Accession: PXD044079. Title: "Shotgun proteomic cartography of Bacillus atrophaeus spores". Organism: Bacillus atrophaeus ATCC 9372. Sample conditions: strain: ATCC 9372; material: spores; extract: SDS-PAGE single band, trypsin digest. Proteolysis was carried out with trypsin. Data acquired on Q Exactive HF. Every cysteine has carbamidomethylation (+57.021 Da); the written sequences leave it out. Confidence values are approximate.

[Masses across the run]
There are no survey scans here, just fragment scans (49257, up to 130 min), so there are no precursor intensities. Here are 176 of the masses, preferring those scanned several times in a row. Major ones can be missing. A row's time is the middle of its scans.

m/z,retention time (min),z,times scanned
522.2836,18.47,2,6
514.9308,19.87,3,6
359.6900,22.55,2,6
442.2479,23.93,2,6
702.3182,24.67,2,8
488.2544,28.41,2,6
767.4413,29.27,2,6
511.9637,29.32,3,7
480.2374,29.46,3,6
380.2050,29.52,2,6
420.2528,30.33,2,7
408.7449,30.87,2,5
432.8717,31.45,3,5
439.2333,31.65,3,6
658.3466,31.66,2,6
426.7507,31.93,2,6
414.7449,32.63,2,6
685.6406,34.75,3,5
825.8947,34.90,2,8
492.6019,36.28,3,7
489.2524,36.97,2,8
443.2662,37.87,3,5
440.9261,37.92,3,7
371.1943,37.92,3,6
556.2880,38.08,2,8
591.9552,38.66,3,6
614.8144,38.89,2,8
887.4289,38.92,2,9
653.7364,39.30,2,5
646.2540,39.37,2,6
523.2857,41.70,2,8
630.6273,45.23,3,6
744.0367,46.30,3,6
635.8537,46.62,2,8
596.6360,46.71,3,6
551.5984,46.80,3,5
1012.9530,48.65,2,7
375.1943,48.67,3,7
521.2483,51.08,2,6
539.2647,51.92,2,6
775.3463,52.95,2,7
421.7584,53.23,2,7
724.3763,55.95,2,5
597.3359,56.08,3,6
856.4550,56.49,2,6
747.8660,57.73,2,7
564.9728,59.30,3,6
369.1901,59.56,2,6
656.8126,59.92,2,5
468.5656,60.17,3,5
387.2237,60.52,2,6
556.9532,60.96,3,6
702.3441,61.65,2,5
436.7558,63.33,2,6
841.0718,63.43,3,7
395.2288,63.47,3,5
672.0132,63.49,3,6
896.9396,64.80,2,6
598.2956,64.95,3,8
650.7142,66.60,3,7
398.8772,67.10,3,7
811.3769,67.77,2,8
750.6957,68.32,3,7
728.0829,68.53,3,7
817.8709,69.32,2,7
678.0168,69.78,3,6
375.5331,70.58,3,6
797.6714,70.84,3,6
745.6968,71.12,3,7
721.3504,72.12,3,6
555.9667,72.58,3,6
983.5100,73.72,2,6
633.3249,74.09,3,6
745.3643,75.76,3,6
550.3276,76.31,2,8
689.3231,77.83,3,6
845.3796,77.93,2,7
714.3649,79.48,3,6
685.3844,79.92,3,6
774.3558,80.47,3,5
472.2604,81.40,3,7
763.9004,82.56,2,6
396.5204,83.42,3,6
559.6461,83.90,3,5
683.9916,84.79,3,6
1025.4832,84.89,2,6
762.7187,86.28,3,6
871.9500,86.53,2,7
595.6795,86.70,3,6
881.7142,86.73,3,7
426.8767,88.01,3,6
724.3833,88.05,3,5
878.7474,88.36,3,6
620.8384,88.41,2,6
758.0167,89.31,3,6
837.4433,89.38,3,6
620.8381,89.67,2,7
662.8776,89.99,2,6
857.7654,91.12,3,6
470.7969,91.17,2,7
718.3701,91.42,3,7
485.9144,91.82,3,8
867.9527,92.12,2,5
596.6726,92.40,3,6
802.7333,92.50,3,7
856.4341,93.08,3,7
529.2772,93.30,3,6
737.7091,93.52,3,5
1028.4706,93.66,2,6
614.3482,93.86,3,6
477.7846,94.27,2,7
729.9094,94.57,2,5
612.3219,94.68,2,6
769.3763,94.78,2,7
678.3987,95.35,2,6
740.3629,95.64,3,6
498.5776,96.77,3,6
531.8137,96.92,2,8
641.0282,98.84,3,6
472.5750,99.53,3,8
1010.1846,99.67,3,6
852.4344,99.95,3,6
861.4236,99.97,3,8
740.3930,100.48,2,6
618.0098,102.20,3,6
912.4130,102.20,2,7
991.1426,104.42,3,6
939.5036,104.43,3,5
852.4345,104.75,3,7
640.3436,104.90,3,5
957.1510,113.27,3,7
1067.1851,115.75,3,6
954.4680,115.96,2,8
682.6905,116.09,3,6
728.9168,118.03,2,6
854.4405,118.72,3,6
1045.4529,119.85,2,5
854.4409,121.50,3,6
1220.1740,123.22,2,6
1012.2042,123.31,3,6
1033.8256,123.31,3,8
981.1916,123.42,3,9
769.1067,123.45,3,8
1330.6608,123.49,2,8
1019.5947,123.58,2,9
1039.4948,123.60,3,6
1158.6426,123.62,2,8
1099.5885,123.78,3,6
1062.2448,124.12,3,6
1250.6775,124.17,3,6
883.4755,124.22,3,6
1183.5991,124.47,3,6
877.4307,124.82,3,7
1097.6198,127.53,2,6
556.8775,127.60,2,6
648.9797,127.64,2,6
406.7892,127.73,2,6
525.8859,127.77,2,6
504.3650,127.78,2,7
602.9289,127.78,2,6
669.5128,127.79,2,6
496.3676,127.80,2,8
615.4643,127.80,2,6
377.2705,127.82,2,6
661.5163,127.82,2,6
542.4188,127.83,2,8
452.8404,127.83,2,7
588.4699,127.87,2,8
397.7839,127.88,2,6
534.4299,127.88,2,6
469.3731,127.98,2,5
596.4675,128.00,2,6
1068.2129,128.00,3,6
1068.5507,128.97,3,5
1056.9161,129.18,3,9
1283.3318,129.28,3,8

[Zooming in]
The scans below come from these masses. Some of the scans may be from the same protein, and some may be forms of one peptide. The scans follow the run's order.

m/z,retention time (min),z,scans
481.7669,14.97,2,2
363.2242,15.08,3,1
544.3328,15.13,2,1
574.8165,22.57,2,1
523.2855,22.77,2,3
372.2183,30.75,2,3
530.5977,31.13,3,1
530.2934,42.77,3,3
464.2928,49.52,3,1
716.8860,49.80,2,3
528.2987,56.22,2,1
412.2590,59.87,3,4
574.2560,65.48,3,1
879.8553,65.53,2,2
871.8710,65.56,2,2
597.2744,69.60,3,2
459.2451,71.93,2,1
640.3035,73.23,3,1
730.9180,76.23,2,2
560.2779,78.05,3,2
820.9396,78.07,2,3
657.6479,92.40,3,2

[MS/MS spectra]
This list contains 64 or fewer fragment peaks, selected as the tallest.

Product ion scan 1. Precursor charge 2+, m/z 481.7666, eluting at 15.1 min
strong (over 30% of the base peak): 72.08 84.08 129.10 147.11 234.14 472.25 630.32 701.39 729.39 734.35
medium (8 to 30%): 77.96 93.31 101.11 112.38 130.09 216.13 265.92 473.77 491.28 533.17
ID: RLSDASVSK
Chance of being right: 99%
Source protein: Small ribosomal subunit protein uS3 (rpsC, A0ABM5M3U0)
Ion assignments: 129.10 is y1-H2O | 234.14 is y2 | 147.11 is y1 | 701.39 is a7 | 84.08 is imm(K-NH3) | 72.08 is imm(V) | 630.32 is b6 | 472.25 is b4 | 729.39 is b7 | 130.09 is y1-NH3 | 491.28 is y5 | 216.13 is y2-H2O | 101.11 is imm(K)

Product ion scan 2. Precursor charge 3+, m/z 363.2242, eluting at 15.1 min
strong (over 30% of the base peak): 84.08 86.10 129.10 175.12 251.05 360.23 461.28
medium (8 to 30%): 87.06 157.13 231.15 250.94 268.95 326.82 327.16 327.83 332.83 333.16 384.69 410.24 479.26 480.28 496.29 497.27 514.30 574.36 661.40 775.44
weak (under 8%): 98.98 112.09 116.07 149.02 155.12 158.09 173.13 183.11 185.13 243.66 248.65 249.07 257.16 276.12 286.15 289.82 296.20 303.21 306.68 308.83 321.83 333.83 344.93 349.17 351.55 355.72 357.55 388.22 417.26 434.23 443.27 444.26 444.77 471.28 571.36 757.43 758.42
ID: KALNSLTGKR
Chance of being right: 99%
Source protein: Small ribosomal subunit protein uS3 (rpsC, A0ABM5M3U0)
Ion assignments: 86.10 is imm(L/I) | 461.28 is y4 | 84.08 is imm(K-NH3) | 360.23 is y3 | 175.12 is y1 | 497.27 is b5-NH3 | 514.30 is b5 | 157.13 is int AL-CO | 775.44 is y7 | 410.24 is b4-NH3 | 231.15 is y4 2+ | 496.29 is b5-H2O | 661.40 is y6 | 574.36 is y5 | 87.06 is imm(N) | 480.28 is y9 2+ | 185.13 is int AL | 357.55 is parent-NH3 3+ | 444.77 is y8 2+ | 444.26 is y4-NH3 | 757.43 is y7-H2O | 112.09 is imm(R-NH3) | 183.11 is b2-NH3 | 471.28 is y9-H2O 2+ | 758.42 is y7-NH3 | 303.21 is y2 | 248.65 is b5-H2O 2+ | 388.22 is y7 2+ | 296.20 is b3-NH3 | 443.27 is y4-H2O | 158.09 is y1-NH3

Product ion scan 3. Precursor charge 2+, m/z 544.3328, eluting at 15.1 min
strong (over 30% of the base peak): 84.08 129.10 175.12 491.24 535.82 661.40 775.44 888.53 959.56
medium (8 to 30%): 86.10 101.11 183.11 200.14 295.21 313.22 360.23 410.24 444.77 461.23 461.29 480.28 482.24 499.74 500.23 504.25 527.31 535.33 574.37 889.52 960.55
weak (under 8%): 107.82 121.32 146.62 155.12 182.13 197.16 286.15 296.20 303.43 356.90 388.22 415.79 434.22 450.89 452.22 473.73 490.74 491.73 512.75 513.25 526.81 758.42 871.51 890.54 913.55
The same neutral mass as scan 2, at another charge and at about the same time. Recurring here: scan 2's y1, y3, y5, y6, y7, y7 2+, y8 2+ and y9 2+.
ID: KALNSLTGKR
Chance of being right: 99%
Source protein: Small ribosomal subunit protein uS3 (rpsC, A0ABM5M3U0)
Ion assignments: 84.08 is imm(K-NH3) | 959.56 is y9 | 888.53 is y8 | 775.44 is y7 | 535.82 is parent-NH3 2+ | 175.12 is y1 | 661.40 is y6 | 444.77 is y8 2+ | 480.28 is y9 2+ | 574.37 is y5 | 200.14 is b2 | 535.33 is parent-H2O 2+ | 313.22 is b3 | 101.11 is a1 | 183.11 is b2-NH3 | 295.21 is b3-H2O | 86.10 is imm(L/I) | 360.23 is y3 | 410.24 is b4-NH3 | 388.22 is y7 2+ | 913.55 is b9 | 182.13 is b2-H2O | 758.42 is y7-NH3 | 871.51 is y8-NH3 | 296.20 is b3-NH3

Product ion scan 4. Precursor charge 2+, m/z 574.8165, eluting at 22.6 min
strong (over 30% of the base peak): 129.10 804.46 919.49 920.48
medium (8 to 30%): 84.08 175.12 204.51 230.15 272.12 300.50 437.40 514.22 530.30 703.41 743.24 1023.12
ID: TKDTTIINSR
Chance of being right: 90%
Source protein: Glutathione hydrolase proenzyme (BATR1942_07295, A0ABM5LWZ3)
Ion assignments: 919.49 is y8 | 804.46 is y7 | 84.08 is imm(K-NH3) | 703.41 is y6 | 230.15 is b2 | 175.12 is y1

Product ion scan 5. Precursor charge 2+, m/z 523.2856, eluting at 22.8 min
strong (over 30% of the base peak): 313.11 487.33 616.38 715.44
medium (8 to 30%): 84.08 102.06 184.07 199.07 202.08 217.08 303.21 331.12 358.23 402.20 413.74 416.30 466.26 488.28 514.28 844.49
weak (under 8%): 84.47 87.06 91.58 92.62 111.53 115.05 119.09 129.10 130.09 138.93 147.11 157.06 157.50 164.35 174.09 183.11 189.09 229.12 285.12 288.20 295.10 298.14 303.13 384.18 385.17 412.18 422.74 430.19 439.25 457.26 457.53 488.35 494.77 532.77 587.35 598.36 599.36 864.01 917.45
ID: GGSEVEALRK
Chance of being right: 99%
Source protein: Small ribosomal subunit protein uS3 (rpsC, A0ABM5M3U0)
Ion assignments: 616.38 is y5 | 715.44 is y6 | 487.33 is y4 | 313.11 is b4-H2O | 202.08 is b3 | 466.26 is y8 2+ | 331.12 is b4 | 199.07 is int SE-H2O | 416.30 is y3 | 217.08 is int SE | 413.74 is y7-H2O 2+ | 184.07 is b3-H2O | 102.06 is imm(E) | 844.49 is y7 | 514.28 is parent-H2O 2+ | 402.20 is a5 | 358.23 is y6 2+ | 84.08 is imm(K-NH3) | 303.21 is y2 | 457.26 is y8-H2O 2+ | 412.18 is b5-H2O | 422.74 is y7 2+ | 174.09 is a3 | 494.77 is y9 2+ | 129.10 is y1-H2O | 430.19 is b5 | 598.36 is y5-H2O | 303.13 is a4 | 87.06 is a2 | 147.11 is y1 | 189.09 is int SE-CO | 229.12 is int EV | 115.05 is b2 | 130.09 is y1-NH3

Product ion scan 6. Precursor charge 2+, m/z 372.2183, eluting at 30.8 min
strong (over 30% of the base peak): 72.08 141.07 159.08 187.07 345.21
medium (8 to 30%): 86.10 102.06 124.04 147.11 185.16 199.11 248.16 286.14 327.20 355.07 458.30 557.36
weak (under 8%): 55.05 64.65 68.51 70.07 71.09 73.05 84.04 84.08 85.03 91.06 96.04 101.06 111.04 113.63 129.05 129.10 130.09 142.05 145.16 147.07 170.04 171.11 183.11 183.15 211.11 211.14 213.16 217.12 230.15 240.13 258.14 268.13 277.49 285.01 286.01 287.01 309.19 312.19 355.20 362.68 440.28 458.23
ID: GEVLPTK
Chance of being right: 99%
Source protein: Small ribosomal subunit protein uS3 (rpsC, A0ABM5M3U0)
Ion assignments: 345.21 is y3 | 159.08 is a2 | 187.07 is b2 | 72.08 is imm(V) | 458.30 is y4 | 147.11 is y1 | 557.36 is y5 | 86.10 is imm(L/I) | 102.06 is imm(E) | 248.16 is y2 | 286.14 is b3 | 327.20 is y3-H2O | 199.11 is int PT | 185.16 is int VL-CO | 70.07 is imm(P) | 129.10 is y1-H2O | 84.08 is imm(K-NH3) | 130.09 is y1-NH3 | 84.04 is imm(E-H2O) | 258.14 is a3 | 171.11 is int PT-CO | 213.16 is int VL | 230.15 is y2-H2O | 440.28 is y4-H2O | 211.14 is int LP | 183.15 is int LP-CO | 268.13 is b3-H2O | 312.19 is int LPT

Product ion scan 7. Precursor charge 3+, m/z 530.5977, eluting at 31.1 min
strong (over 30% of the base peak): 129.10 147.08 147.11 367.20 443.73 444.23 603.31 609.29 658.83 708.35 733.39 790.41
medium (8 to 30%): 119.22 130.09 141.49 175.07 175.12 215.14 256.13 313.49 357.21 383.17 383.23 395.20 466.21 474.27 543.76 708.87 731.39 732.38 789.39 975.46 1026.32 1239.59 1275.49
ID: SSVVNQDEKEEGIR
Chance of being right: 99%
Source protein: 3-dehydroquinate synthase (aroB, A0ABN3ZE44)
Ion assignments: 658.83 is y11 2+ | 609.29 is y10 2+ | 708.35 is y12 2+ | 603.31 is y5 | 147.08 is a2 | 543.76 is y9-NH3 2+ | 175.07 is b2 | 175.12 is y1 | 975.46 is y8 | 731.39 is y6 | 474.27 is y4 | 256.13 is b3-H2O

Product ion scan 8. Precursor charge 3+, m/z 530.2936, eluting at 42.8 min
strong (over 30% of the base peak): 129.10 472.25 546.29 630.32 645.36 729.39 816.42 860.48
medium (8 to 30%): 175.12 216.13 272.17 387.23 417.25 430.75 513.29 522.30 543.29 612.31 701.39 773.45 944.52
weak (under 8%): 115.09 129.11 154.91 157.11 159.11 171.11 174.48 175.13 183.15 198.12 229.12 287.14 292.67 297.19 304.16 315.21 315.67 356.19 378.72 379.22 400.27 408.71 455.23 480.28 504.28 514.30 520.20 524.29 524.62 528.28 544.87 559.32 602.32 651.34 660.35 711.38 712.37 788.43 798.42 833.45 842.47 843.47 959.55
Compared with scan 1, this peptide measures about 626.34 Da heavier. Shared peaks include scan 1's b4, b6 and b7. Shifted by that mass: that scan's y1 to 773.45 (y6 here), y2 to 860.48 (y7 here).
ID: RLSDASVSKVEIER
Chance of being right: 99%
Source protein: Small ribosomal subunit protein uS3 (rpsC, A0ABM5M3U0)
Ion assignments: 645.36 is y5 | 546.29 is y4 | 630.32 is b6 | 860.48 is y7 | 729.39 is b7 | 816.42 is b8 | 472.25 is b4 | 216.13 is int SK | 701.39 is a7 | 612.31 is b6-H2O | 175.12 is y1 | 773.45 is y6 | 417.25 is y3 | 543.29 is b5 | 430.75 is y7 2+ | 522.30 is b10 2+ | 387.23 is y6 2+ | 944.52 is b9 | 513.29 is b10-H2O 2+ | 524.62 is parent-NH3 3+ | 788.43 is a8 | 798.42 is b8-H2O | 559.32 is y10 2+ | 524.29 is parent-H2O 3+ | 198.12 is int SK-H2O | 528.28 is y4-H2O | 842.47 is y7-H2O | 129.11 is a1 | 229.12 is int VE | 959.55 is y8 | 304.16 is y2 | 711.38 is b7-H2O | 408.71 is b8 2+ | 602.32 is a6 | 480.28 is y8 2+ | 157.11 is y1-H2O | 315.21 is int VSK | 378.72 is y6-NH3 2+ | 651.34 is y12-H2O 2+ | 315.67 is b6 2+ | 712.37 is b7-NH3 | 287.14 is y2-NH3 | 297.19 is int VSK-H2O | 356.19 is b7-H2O 2+

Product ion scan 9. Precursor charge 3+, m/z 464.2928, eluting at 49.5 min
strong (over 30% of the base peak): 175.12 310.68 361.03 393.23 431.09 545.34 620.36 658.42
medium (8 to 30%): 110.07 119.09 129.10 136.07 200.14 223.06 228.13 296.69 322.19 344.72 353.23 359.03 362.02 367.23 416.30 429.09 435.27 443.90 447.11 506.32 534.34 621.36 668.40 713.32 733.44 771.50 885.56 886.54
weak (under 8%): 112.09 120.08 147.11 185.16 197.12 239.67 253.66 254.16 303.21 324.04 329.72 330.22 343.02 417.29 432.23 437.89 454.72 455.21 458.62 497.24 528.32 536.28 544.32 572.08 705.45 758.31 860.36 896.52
ID: RVHINILEIKR
Chance of being right: 99%
Source protein: Small ribosomal subunit protein uS3 (rpsC, A0ABM5M3U0)
Ion assignments: 310.68 is b5 2+ | 658.42 is y5 | 545.34 is y4 | 393.23 is b3 | 620.36 is b5 | 175.12 is y1 | 367.23 is b6 2+ | 416.30 is y3 | 885.56 is y7 | 771.50 is y6 | 733.44 is b6 | 506.32 is b4 | 110.07 is imm(H) | 200.14 is y3-NH3 2+ | 228.13 is int IN | 197.12 is b3 2+ | 120.08 is b2-NH3 2+ | 705.45 is a6 | 253.66 is b4 2+ | 303.21 is y2 | 458.62 is parent-NH3 3+ | 329.72 is y5 2+ | 528.32 is y4-NH3 | 112.09 is imm(R-NH3)
Likely interfering peptide: RPQDTDM[+15.9949]VIFR (3+, m/z 465.23): 254.16 is b2 | 322.19 is y2 | 435.27 is y3 | 497.24 is b4 | 534.34 is y4 | 713.32 is b6 | 860.36 is b7

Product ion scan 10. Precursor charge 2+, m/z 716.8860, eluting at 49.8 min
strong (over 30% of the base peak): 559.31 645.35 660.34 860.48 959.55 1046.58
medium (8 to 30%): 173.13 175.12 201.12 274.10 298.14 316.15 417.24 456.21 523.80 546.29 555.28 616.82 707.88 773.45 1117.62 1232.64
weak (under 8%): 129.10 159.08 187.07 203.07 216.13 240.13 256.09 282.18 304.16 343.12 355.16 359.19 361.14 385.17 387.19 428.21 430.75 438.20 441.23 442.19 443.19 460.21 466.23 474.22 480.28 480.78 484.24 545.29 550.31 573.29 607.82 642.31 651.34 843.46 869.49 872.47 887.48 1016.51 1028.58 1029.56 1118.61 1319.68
Relative to scan 8, this peptide measures about 156.10 Da lighter. Recurring here: that scan's y4, y5, y6, y7, y7 2+, y8, y8 2+ and y10 2+. Shifted by that mass: scan 8's b4 to 316.15 (b3 here), b5 to 387.19 (b4 here), b6 to 474.22 (b5 here), b7 to 573.29 (b6 here).
ID: LSDASVSKVEIER
Chance of being right: 99%
Source protein: Small ribosomal subunit protein uS3 (rpsC, A0ABM5M3U0)
Ion assignments: 860.48 is y7 | 660.34 is y12 2+ | 1046.58 is y9 | 959.55 is y8 | 645.35 is y5 | 559.31 is y10 2+ | 616.82 is y11 2+ | 316.15 is b3 | 773.45 is y6 | 175.12 is y1 | 546.29 is y4 | 707.88 is parent-H2O 2+ | 1232.64 is y11 | 274.10 is int SDA | 1117.62 is y10 | 298.14 is b3-H2O | 173.13 is a2 | 417.24 is y3 | 456.21 is b5-H2O | 523.80 is y9 2+ | 201.12 is b2 | 555.28 is b6-H2O | 387.19 is b4 | 474.22 is b5 | 304.16 is y2 | 651.34 is y12-H2O 2+ | 359.19 is a4 | 480.28 is y8 2+ | 361.14 is int SDAS | 430.75 is y7 2+ | 1319.68 is y12 | 216.13 is int SK | 545.29 is a6 | 203.07 is int SD | 256.09 is int SDA-H2O | 1016.51 is b10 | 887.48 is b9 | 550.31 is y10-H2O 2+ | 159.08 is int AS | 573.29 is b6 | 187.07 is int DA | 607.82 is y11-H2O 2+ | 1029.56 is y9-NH3 | 1028.58 is y9-H2O

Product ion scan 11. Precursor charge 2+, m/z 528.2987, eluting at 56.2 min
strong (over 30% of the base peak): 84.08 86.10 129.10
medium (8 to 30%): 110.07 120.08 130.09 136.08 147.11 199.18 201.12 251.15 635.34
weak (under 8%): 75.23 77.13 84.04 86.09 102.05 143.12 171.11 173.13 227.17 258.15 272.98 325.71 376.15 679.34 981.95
ID: GLLHPDYIK
Chance of being right: 90%
Source protein: Glutathione hydrolase proenzyme (BATR1942_07295, A0ABM5LWZ3)
Ion assignments: 86.10 is imm(L/I) | 129.10 is y1-H2O | 84.08 is imm(K-NH3) | 110.07 is imm(H) | 147.11 is y1 | 130.09 is y1-NH3 | 136.08 is imm(Y) | 635.34 is y5 | 199.18 is int LL-CO | 251.15 is int LH | 376.15 is int PDY | 143.12 is a2 | 171.11 is b2 | 227.17 is int LL

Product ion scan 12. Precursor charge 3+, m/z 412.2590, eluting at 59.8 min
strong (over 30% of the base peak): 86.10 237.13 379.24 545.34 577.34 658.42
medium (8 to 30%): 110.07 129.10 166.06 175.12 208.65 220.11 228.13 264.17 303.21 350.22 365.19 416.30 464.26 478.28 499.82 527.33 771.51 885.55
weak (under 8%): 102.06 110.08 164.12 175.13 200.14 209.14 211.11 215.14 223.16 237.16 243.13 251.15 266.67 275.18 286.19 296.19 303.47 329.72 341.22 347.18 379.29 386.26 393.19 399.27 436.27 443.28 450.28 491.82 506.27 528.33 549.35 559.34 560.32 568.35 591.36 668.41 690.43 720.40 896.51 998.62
Against scan 9, the neutral mass is about 156.10 Da lighter. The peaks in common include scan 9's y1, y2, y3, y4, y5, y5 2+, y6 and y7. Shifted by that mass: that scan's b3 to 237.13 (b2 here), b4 to 350.22 (b3 here), b5 to 464.26 (b4 here), b6 to 577.34 (b5 here).
ID: VHINILEIKR
Chance of being right: 99%
Source protein: Small ribosomal subunit protein uS3 (rpsC, A0ABM5M3U0)
Ion assignments: 86.10 is imm(L/I) | 545.34 is y4 | 237.13 is b2 | 658.42 is y5 | 379.24 is y9 3+ | 577.34 is b5 | 464.26 is b4 | 416.30 is y3 | 175.12 is y1 | 110.07 is imm(H) | 228.13 is int IN | 478.28 is int HINI | 303.21 is y2 | 208.65 is y3 2+ | 885.55 is y7 | 350.22 is b3 | 499.82 is y8 2+ | 527.33 is y4-H2O | 771.51 is y6 | 264.17 is y4-H2O 2+ | 365.19 is int HIN | 223.16 is int HI-CO | 549.35 is a5 | 102.06 is imm(E) | 200.14 is y3-NH3 2+ | 251.15 is int HI | 209.14 is a2 | 341.22 is int INI | 329.72 is y5 2+ | 286.19 is y2-NH3 | 443.28 is y7 2+ | 568.35 is y9 2+ | 243.13 is int LE | 998.62 is y8 | 436.27 is a4 | 560.32 is b5-NH3 | 399.27 is y3-NH3 | 690.43 is b6 | 215.14 is int LE-CO | 386.26 is y6 2+

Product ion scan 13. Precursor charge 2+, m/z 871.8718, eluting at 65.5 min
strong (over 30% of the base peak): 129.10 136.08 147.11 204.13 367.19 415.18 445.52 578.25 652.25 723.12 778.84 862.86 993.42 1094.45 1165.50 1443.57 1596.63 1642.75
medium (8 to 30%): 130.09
ID: ADIDYATSEADTTYGK and a sodium ion in place of a proton (+21.982 Da), position not fixed by the fragments
Chance of being right: 90%
Source protein: Small ribosomal subunit protein uS3 (rpsC, A0ABM5M3U0)
Ion assignments: 204.13 is y2 | 1165.50 is y11 | 1094.45 is y10 | 778.84 is y14 2+ | 129.10 is y1-H2O | 1443.57 is y13 | 136.08 is imm(Y) | 367.19 is y3 | 147.11 is y1 | 862.86 is parent-H2O 2+ | 1596.63 is b15 | 578.25 is b5 | 993.42 is y9 | 415.18 is b4 | 130.09 is y1-NH3

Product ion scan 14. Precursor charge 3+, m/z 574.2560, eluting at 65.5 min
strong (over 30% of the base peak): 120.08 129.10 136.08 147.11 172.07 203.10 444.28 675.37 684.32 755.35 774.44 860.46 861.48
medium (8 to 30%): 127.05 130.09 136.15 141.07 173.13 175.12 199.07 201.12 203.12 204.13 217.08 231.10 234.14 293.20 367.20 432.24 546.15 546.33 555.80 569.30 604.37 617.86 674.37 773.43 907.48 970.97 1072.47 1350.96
Compared with scan 13, this peptide measures about 21.98 Da lighter. The peaks in common include scan 13's y1, y2 and y3.
ID: ADIDYATSEADTTYGK
Chance of being right: 90%
Source protein: Small ribosomal subunit protein uS3 (rpsC, A0ABM5M3U0)
Ion assignments: 129.10 is y1-H2O | 136.08 is imm(Y) | 755.35 is y7 | 147.11 is y1 | 684.32 is y6 | 204.13 is y2 | 130.09 is y1-NH3 | 367.20 is y3

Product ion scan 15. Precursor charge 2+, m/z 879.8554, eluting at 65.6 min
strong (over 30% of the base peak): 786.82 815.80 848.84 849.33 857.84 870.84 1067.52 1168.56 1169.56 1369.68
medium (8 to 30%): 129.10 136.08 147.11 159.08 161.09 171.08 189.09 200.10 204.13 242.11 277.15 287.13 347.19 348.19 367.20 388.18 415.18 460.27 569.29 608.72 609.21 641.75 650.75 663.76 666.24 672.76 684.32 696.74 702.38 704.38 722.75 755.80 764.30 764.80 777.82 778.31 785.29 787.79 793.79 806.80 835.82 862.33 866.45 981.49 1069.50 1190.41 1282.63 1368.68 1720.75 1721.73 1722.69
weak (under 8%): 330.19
ID: ADIDYATSEADTTYGK with a calcium ion in place of two protons (+37.947 Da) (unlocalised)
Chance of being right: 40%
Alternatives: none of these (confidence 60%)
Source protein: Small ribosomal subunit protein uS3 (rpsC, A0ABM5M3U0), if the peptide is right
Ion assignments: 870.84 is parent-H2O 2+ | 786.82 is y14 2+ | 367.20 is y3 | 569.29 is y5 | 663.76 is y12-H2O 2+ | 672.76 is y12 2+ | 147.11 is y1 | 204.13 is y2 | 778.31 is y14-NH3 2+ | 777.82 is y14-H2O 2+ | 1190.41 is b11 | 129.10 is y1-H2O | 136.08 is imm(Y) | 835.82 is y15-NH3 2+ | 684.32 is y6 | 415.18 is b4 | 159.08 is a2

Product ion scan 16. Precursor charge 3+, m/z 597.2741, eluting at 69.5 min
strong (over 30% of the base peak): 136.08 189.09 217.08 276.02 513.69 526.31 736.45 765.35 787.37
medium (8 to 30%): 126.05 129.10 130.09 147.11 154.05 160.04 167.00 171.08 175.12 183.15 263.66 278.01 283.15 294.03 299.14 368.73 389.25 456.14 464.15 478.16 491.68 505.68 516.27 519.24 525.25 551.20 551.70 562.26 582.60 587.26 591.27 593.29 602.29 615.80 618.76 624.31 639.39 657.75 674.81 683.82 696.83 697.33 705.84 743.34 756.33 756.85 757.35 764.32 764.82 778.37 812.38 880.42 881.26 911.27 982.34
ID: SEYYSEGTVPLHTLR and a calcium ion in place of two protons (+37.947 Da), position not fixed by the fragments
Chance of being right: 90%
Source protein: Small ribosomal subunit protein uS3 (rpsC, A0ABM5M3U0)
Ion assignments: 136.08 is imm(Y) | 736.45 is y6 | 787.37 is y13 2+ | 189.09 is a2 | 526.31 is y4 | 217.08 is b2 | 591.27 is parent-H2O 3+ | 705.84 is y12 2+ | 368.73 is y6 2+ | 175.12 is y1 | 778.37 is y13-H2O 2+ | 389.25 is y3 | 525.25 is y13 3+ | 263.66 is y4 2+ | 639.39 is y5 | 624.31 is y11 2+ | 697.33 is y12-H2O 2+ isotope | 696.83 is y12-H2O 2+

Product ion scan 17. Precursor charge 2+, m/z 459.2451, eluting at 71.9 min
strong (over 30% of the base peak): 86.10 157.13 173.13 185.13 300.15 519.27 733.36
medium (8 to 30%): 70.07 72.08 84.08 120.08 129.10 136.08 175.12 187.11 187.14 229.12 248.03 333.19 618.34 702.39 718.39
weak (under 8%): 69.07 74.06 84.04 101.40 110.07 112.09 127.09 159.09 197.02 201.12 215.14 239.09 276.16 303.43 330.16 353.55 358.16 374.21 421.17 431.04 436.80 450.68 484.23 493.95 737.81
ID: ALDVWGTR
Chance of being right: 99%
Source protein: Glutathione hydrolase proenzyme (BATR1942_07295, A0ABM5LWZ3)
Ion assignments: 86.10 is imm(L/I) | 157.13 is a2 | 519.27 is y4 | 733.36 is y6 | 300.15 is b3 | 185.13 is b2 | 618.34 is y5 | 72.08 is imm(V) | 333.19 is y3 | 175.12 is y1 | 229.12 is int LD | 201.12 is int LD-CO | 74.06 is imm(T) | 112.09 is imm(R-NH3) | 159.09 is imm(W)

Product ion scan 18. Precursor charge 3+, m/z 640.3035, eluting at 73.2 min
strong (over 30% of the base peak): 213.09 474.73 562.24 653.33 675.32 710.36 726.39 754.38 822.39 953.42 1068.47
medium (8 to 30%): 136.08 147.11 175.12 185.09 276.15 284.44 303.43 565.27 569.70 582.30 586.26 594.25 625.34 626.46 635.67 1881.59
ID: ERAPAGATPDMFLDENGK
Chance of being right: 99%
Source protein: Glutathione hydrolase proenzyme (BATR1942_07295, A0ABM5LWZ3)
Ion assignments: 754.38 is b8 | 653.33 is b7 | 675.32 is y6 | 213.09 is int PD | 562.24 is y5 | 726.39 is a8 | 822.39 is y7 | 1068.47 is y9 | 953.42 is y8 | 474.73 is b10-H2O 2+ | 185.09 is int PD-CO | 147.11 is y1 | 625.34 is a7 | 582.30 is b6 | 565.27 is b6-NH3

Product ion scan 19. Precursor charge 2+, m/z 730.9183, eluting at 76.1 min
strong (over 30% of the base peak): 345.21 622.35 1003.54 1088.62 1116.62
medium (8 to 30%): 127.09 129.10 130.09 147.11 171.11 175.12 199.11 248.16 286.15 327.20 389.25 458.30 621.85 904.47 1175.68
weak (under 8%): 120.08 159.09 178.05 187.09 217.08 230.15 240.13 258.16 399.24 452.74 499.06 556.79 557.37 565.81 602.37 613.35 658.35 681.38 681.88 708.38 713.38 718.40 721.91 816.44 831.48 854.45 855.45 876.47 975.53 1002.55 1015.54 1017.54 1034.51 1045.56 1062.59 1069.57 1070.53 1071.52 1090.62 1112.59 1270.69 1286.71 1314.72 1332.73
Relative to scan 6, this peptide measures about 717.40 Da heavier. Shared peaks include that scan's y1, y2, y3 and y4. Shifted by that mass: scan 6's b2 to 904.47 (b7 here), b3 to 1003.54 (b8 here).
ID: VWIYRGEVLPTK
Chance of being right: 99%
Source protein: Small ribosomal subunit protein uS3 (rpsC, A0ABM5M3U0)
Ion assignments: 1116.62 is b9 | 345.21 is y3 | 1088.62 is a9 | 1003.54 is b8 | 147.11 is y1 | 904.47 is b7 | 248.16 is y2 | 129.10 is y1-H2O | 327.20 is y3-H2O | 286.15 is b2 | 199.11 is int PT | 1175.68 is y10 | 130.09 is y1-NH3 | 458.30 is y4 | 171.11 is int PT-CO | 721.91 is parent-H2O 2+ | 1314.72 is b11 | 718.40 is b5 | 230.15 is y2-H2O | 1062.59 is y9 | 681.88 is y11 2+ isotope | 681.38 is y11 2+ | 1045.56 is y9-NH3 | 159.09 is imm(W) | 452.74 is b7 2+ | 399.24 is b3 | 876.47 is a7

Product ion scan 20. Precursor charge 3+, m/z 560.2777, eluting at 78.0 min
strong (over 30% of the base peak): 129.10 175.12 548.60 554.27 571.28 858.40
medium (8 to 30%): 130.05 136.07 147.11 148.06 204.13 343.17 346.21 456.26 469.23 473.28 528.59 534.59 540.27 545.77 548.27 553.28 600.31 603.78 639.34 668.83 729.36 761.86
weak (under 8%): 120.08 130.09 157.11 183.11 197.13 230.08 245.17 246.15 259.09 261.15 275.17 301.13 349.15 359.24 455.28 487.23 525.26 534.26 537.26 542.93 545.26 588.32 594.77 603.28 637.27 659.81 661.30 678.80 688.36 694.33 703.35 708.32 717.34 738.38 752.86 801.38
ID: RADLDAQLVADNIAR plus a calcium ion in place of two protons (+37.947 Da), site not determined
Chance of being right: 90%
Source protein: Small ribosomal subunit protein uS3 (rpsC, A0ABM5M3U0)
Ion assignments: 554.27 is parent-H2O 3+ | 571.28 is b5 | 175.12 is y1 | 473.28 is y4 | 545.77 is y10-H2O 2+ | 343.17 is b3 | 456.26 is b4 | 668.83 is y12 2+ | 603.78 is b11 2+ | 761.86 is y14 2+ | 553.28 is b5-H2O | 717.34 is b13 2+ | 603.28 is y11-H2O 2+ | 659.81 is y12-H2O 2+ | 752.86 is b14 2+ | 594.77 is b11-H2O 2+ | 157.11 is y1-H2O | 708.32 is b13-H2O 2+ | 359.24 is y3 | 246.15 is y2 | 349.15 is y6 2+

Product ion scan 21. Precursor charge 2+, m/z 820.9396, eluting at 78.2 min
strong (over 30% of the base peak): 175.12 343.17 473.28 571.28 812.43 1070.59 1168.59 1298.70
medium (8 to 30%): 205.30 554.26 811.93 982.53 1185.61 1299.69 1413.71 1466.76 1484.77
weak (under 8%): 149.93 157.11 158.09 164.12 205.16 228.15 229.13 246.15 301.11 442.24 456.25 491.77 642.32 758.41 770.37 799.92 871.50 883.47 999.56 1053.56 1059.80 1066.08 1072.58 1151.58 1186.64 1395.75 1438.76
Against scan 20, this peptide measures about 37.95 Da lighter. Shared peaks include that scan's b3, b4, b5, y1, y2 and y4.
ID: RADLDAQLVADNIAR
Chance of being right: 99%
Source protein: Small ribosomal subunit protein uS3 (rpsC, A0ABM5M3U0)
Ion assignments: 473.28 is y4 | 812.43 is parent-NH3 2+ | 571.28 is b5 | 1070.59 is y10 | 1168.59 is b11 | 343.17 is b3 | 1298.70 is y12 | 175.12 is y1 | 811.93 is parent-H2O 2+ | 1466.76 is b14 | 982.53 is b9 | 1484.77 is y14 | 554.26 is b5-NH3 | 1185.61 is y11 | 1413.71 is y13 | 456.25 is b4 | 642.32 is b6 | 999.56 is y9 | 491.77 is b9 2+ | 758.41 is y7 | 157.11 is y1-H2O | 228.15 is b2 | 442.24 is b8 2+ | 1053.56 is b10 | 229.13 is y2-NH3 | 1151.58 is b11-NH3 | 871.50 is y8 | 246.15 is y2 | 770.37 is b7 | 1438.76 is a14 | 883.47 is b8 | 158.09 is y1-NH3

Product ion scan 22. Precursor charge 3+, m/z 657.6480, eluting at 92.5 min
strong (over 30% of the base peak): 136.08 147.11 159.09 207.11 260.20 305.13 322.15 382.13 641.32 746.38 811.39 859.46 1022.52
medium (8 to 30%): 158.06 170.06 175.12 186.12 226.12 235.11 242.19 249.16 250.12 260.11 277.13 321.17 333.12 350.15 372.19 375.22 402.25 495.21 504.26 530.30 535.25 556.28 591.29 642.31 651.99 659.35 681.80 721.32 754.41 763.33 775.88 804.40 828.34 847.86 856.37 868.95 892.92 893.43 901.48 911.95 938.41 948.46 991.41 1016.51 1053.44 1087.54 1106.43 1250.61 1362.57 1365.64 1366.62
ID: WYAGKDYADFLHEDLK
Chance of being right: 99%
Source protein: Small ribosomal subunit protein uS3 (rpsC, A0ABM5M3U0)
Ion assignments: 260.20 is y2 | 322.15 is a2 | 159.09 is imm(W) | 641.32 is y5 | 147.11 is y1 | 136.08 is imm(Y) | 382.13 is int HED | 207.11 is int YA-CO | 811.39 is y14 2+ | 1365.64 is y11 | 1016.51 is y8 | 1087.54 is y9 | 901.48 is y7 | 504.26 is y4 | 1250.61 is y10 | 754.41 is y6 | 1053.44 is b9-NH3 | 372.19 is int AGKD | 186.12 is int GK | 893.43 is y15 2+ isotope | 242.19 is y2-H2O | 775.88 is y13 2+ | 721.32 is b6 | 350.15 is b2 | 856.37 is b14 2+ | 235.11 is int YA | 375.22 is y3 | 847.86 is b14-NH3 2+ | 892.92 is y15 2+ | 321.17 is y5 2+ | 938.41 is b8-NH3

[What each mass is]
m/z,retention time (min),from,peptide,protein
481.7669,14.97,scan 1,RLSDASVSK,rpsC
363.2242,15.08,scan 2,KALNSLTGKR,rpsC
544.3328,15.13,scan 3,KALNSLTGKR,rpsC
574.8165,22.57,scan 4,TKDTTIINSR,Glutathione hydrolase proenzyme (A0ABM5LWZ3)
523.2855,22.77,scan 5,GGSEVEALRK,rpsC
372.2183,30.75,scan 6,GEVLPTK,rpsC
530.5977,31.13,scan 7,SSVVNQDEKEEGIR,aroB
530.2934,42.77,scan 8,RLSDASVSKVEIER,rpsC
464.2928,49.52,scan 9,RVHINILEIKR,rpsC
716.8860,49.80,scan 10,LSDASVSKVEIER,rpsC
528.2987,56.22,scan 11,GLLHPDYIK,Glutathione hydrolase proenzyme (A0ABM5LWZ3)
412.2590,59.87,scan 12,VHINILEIKR,rpsC
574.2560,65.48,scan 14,ADIDYATSEADTTYGK,rpsC
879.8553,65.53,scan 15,ADIDYATSEADTTYGK with a calcium ion in place of two protons (+37.947 Da) (unlocalised) (only a guess),"rpsC, if the peptide is right"
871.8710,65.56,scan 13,"ADIDYATSEADTTYGK and a sodium ion in place of a proton (+21.982 Da), position not fixed by the fragments",rpsC
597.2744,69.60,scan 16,SEYYSEGTVPLHTLR with a calcium ion in place of two protons (+37.947 Da); the site is not settled,rpsC
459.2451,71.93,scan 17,ALDVWGTR,Glutathione hydrolase proenzyme (A0ABM5LWZ3)
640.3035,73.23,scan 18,ERAPAGATPDMFLDENGK,Glutathione hydrolase proenzyme (A0ABM5LWZ3)
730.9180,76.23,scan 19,VWIYRGEVLPTK,rpsC
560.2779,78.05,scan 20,"RADLDAQLVADNIAR and a calcium ion in place of two protons (+37.947 Da), position not fixed by the fragments",rpsC
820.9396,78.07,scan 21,RADLDAQLVADNIAR,rpsC
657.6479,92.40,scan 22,WYAGKDYADFLHEDLK,rpsC

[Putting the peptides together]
- Scans 1, 2, 3, 5, 6, 8, 9, 10, 12, 13, 14, 16, 19, 20, 21 and 22: 13 peptides of Small ribosomal subunit protein uS3 (rpsC, A0ABM5M3U0). These scans cover residues 22-37, 45-58, 79-121, 164-194 and 199-210 of its 218 residues. Scan 15 may belong here too.
- Scans 4, 11, 17 and 18: 4 peptides of Glutathione hydrolase proenzyme (BATR1942_07295, A0ABM5LWZ3). These scans cover residues 104-131, 157-164 and 351-359 of its 588 residues.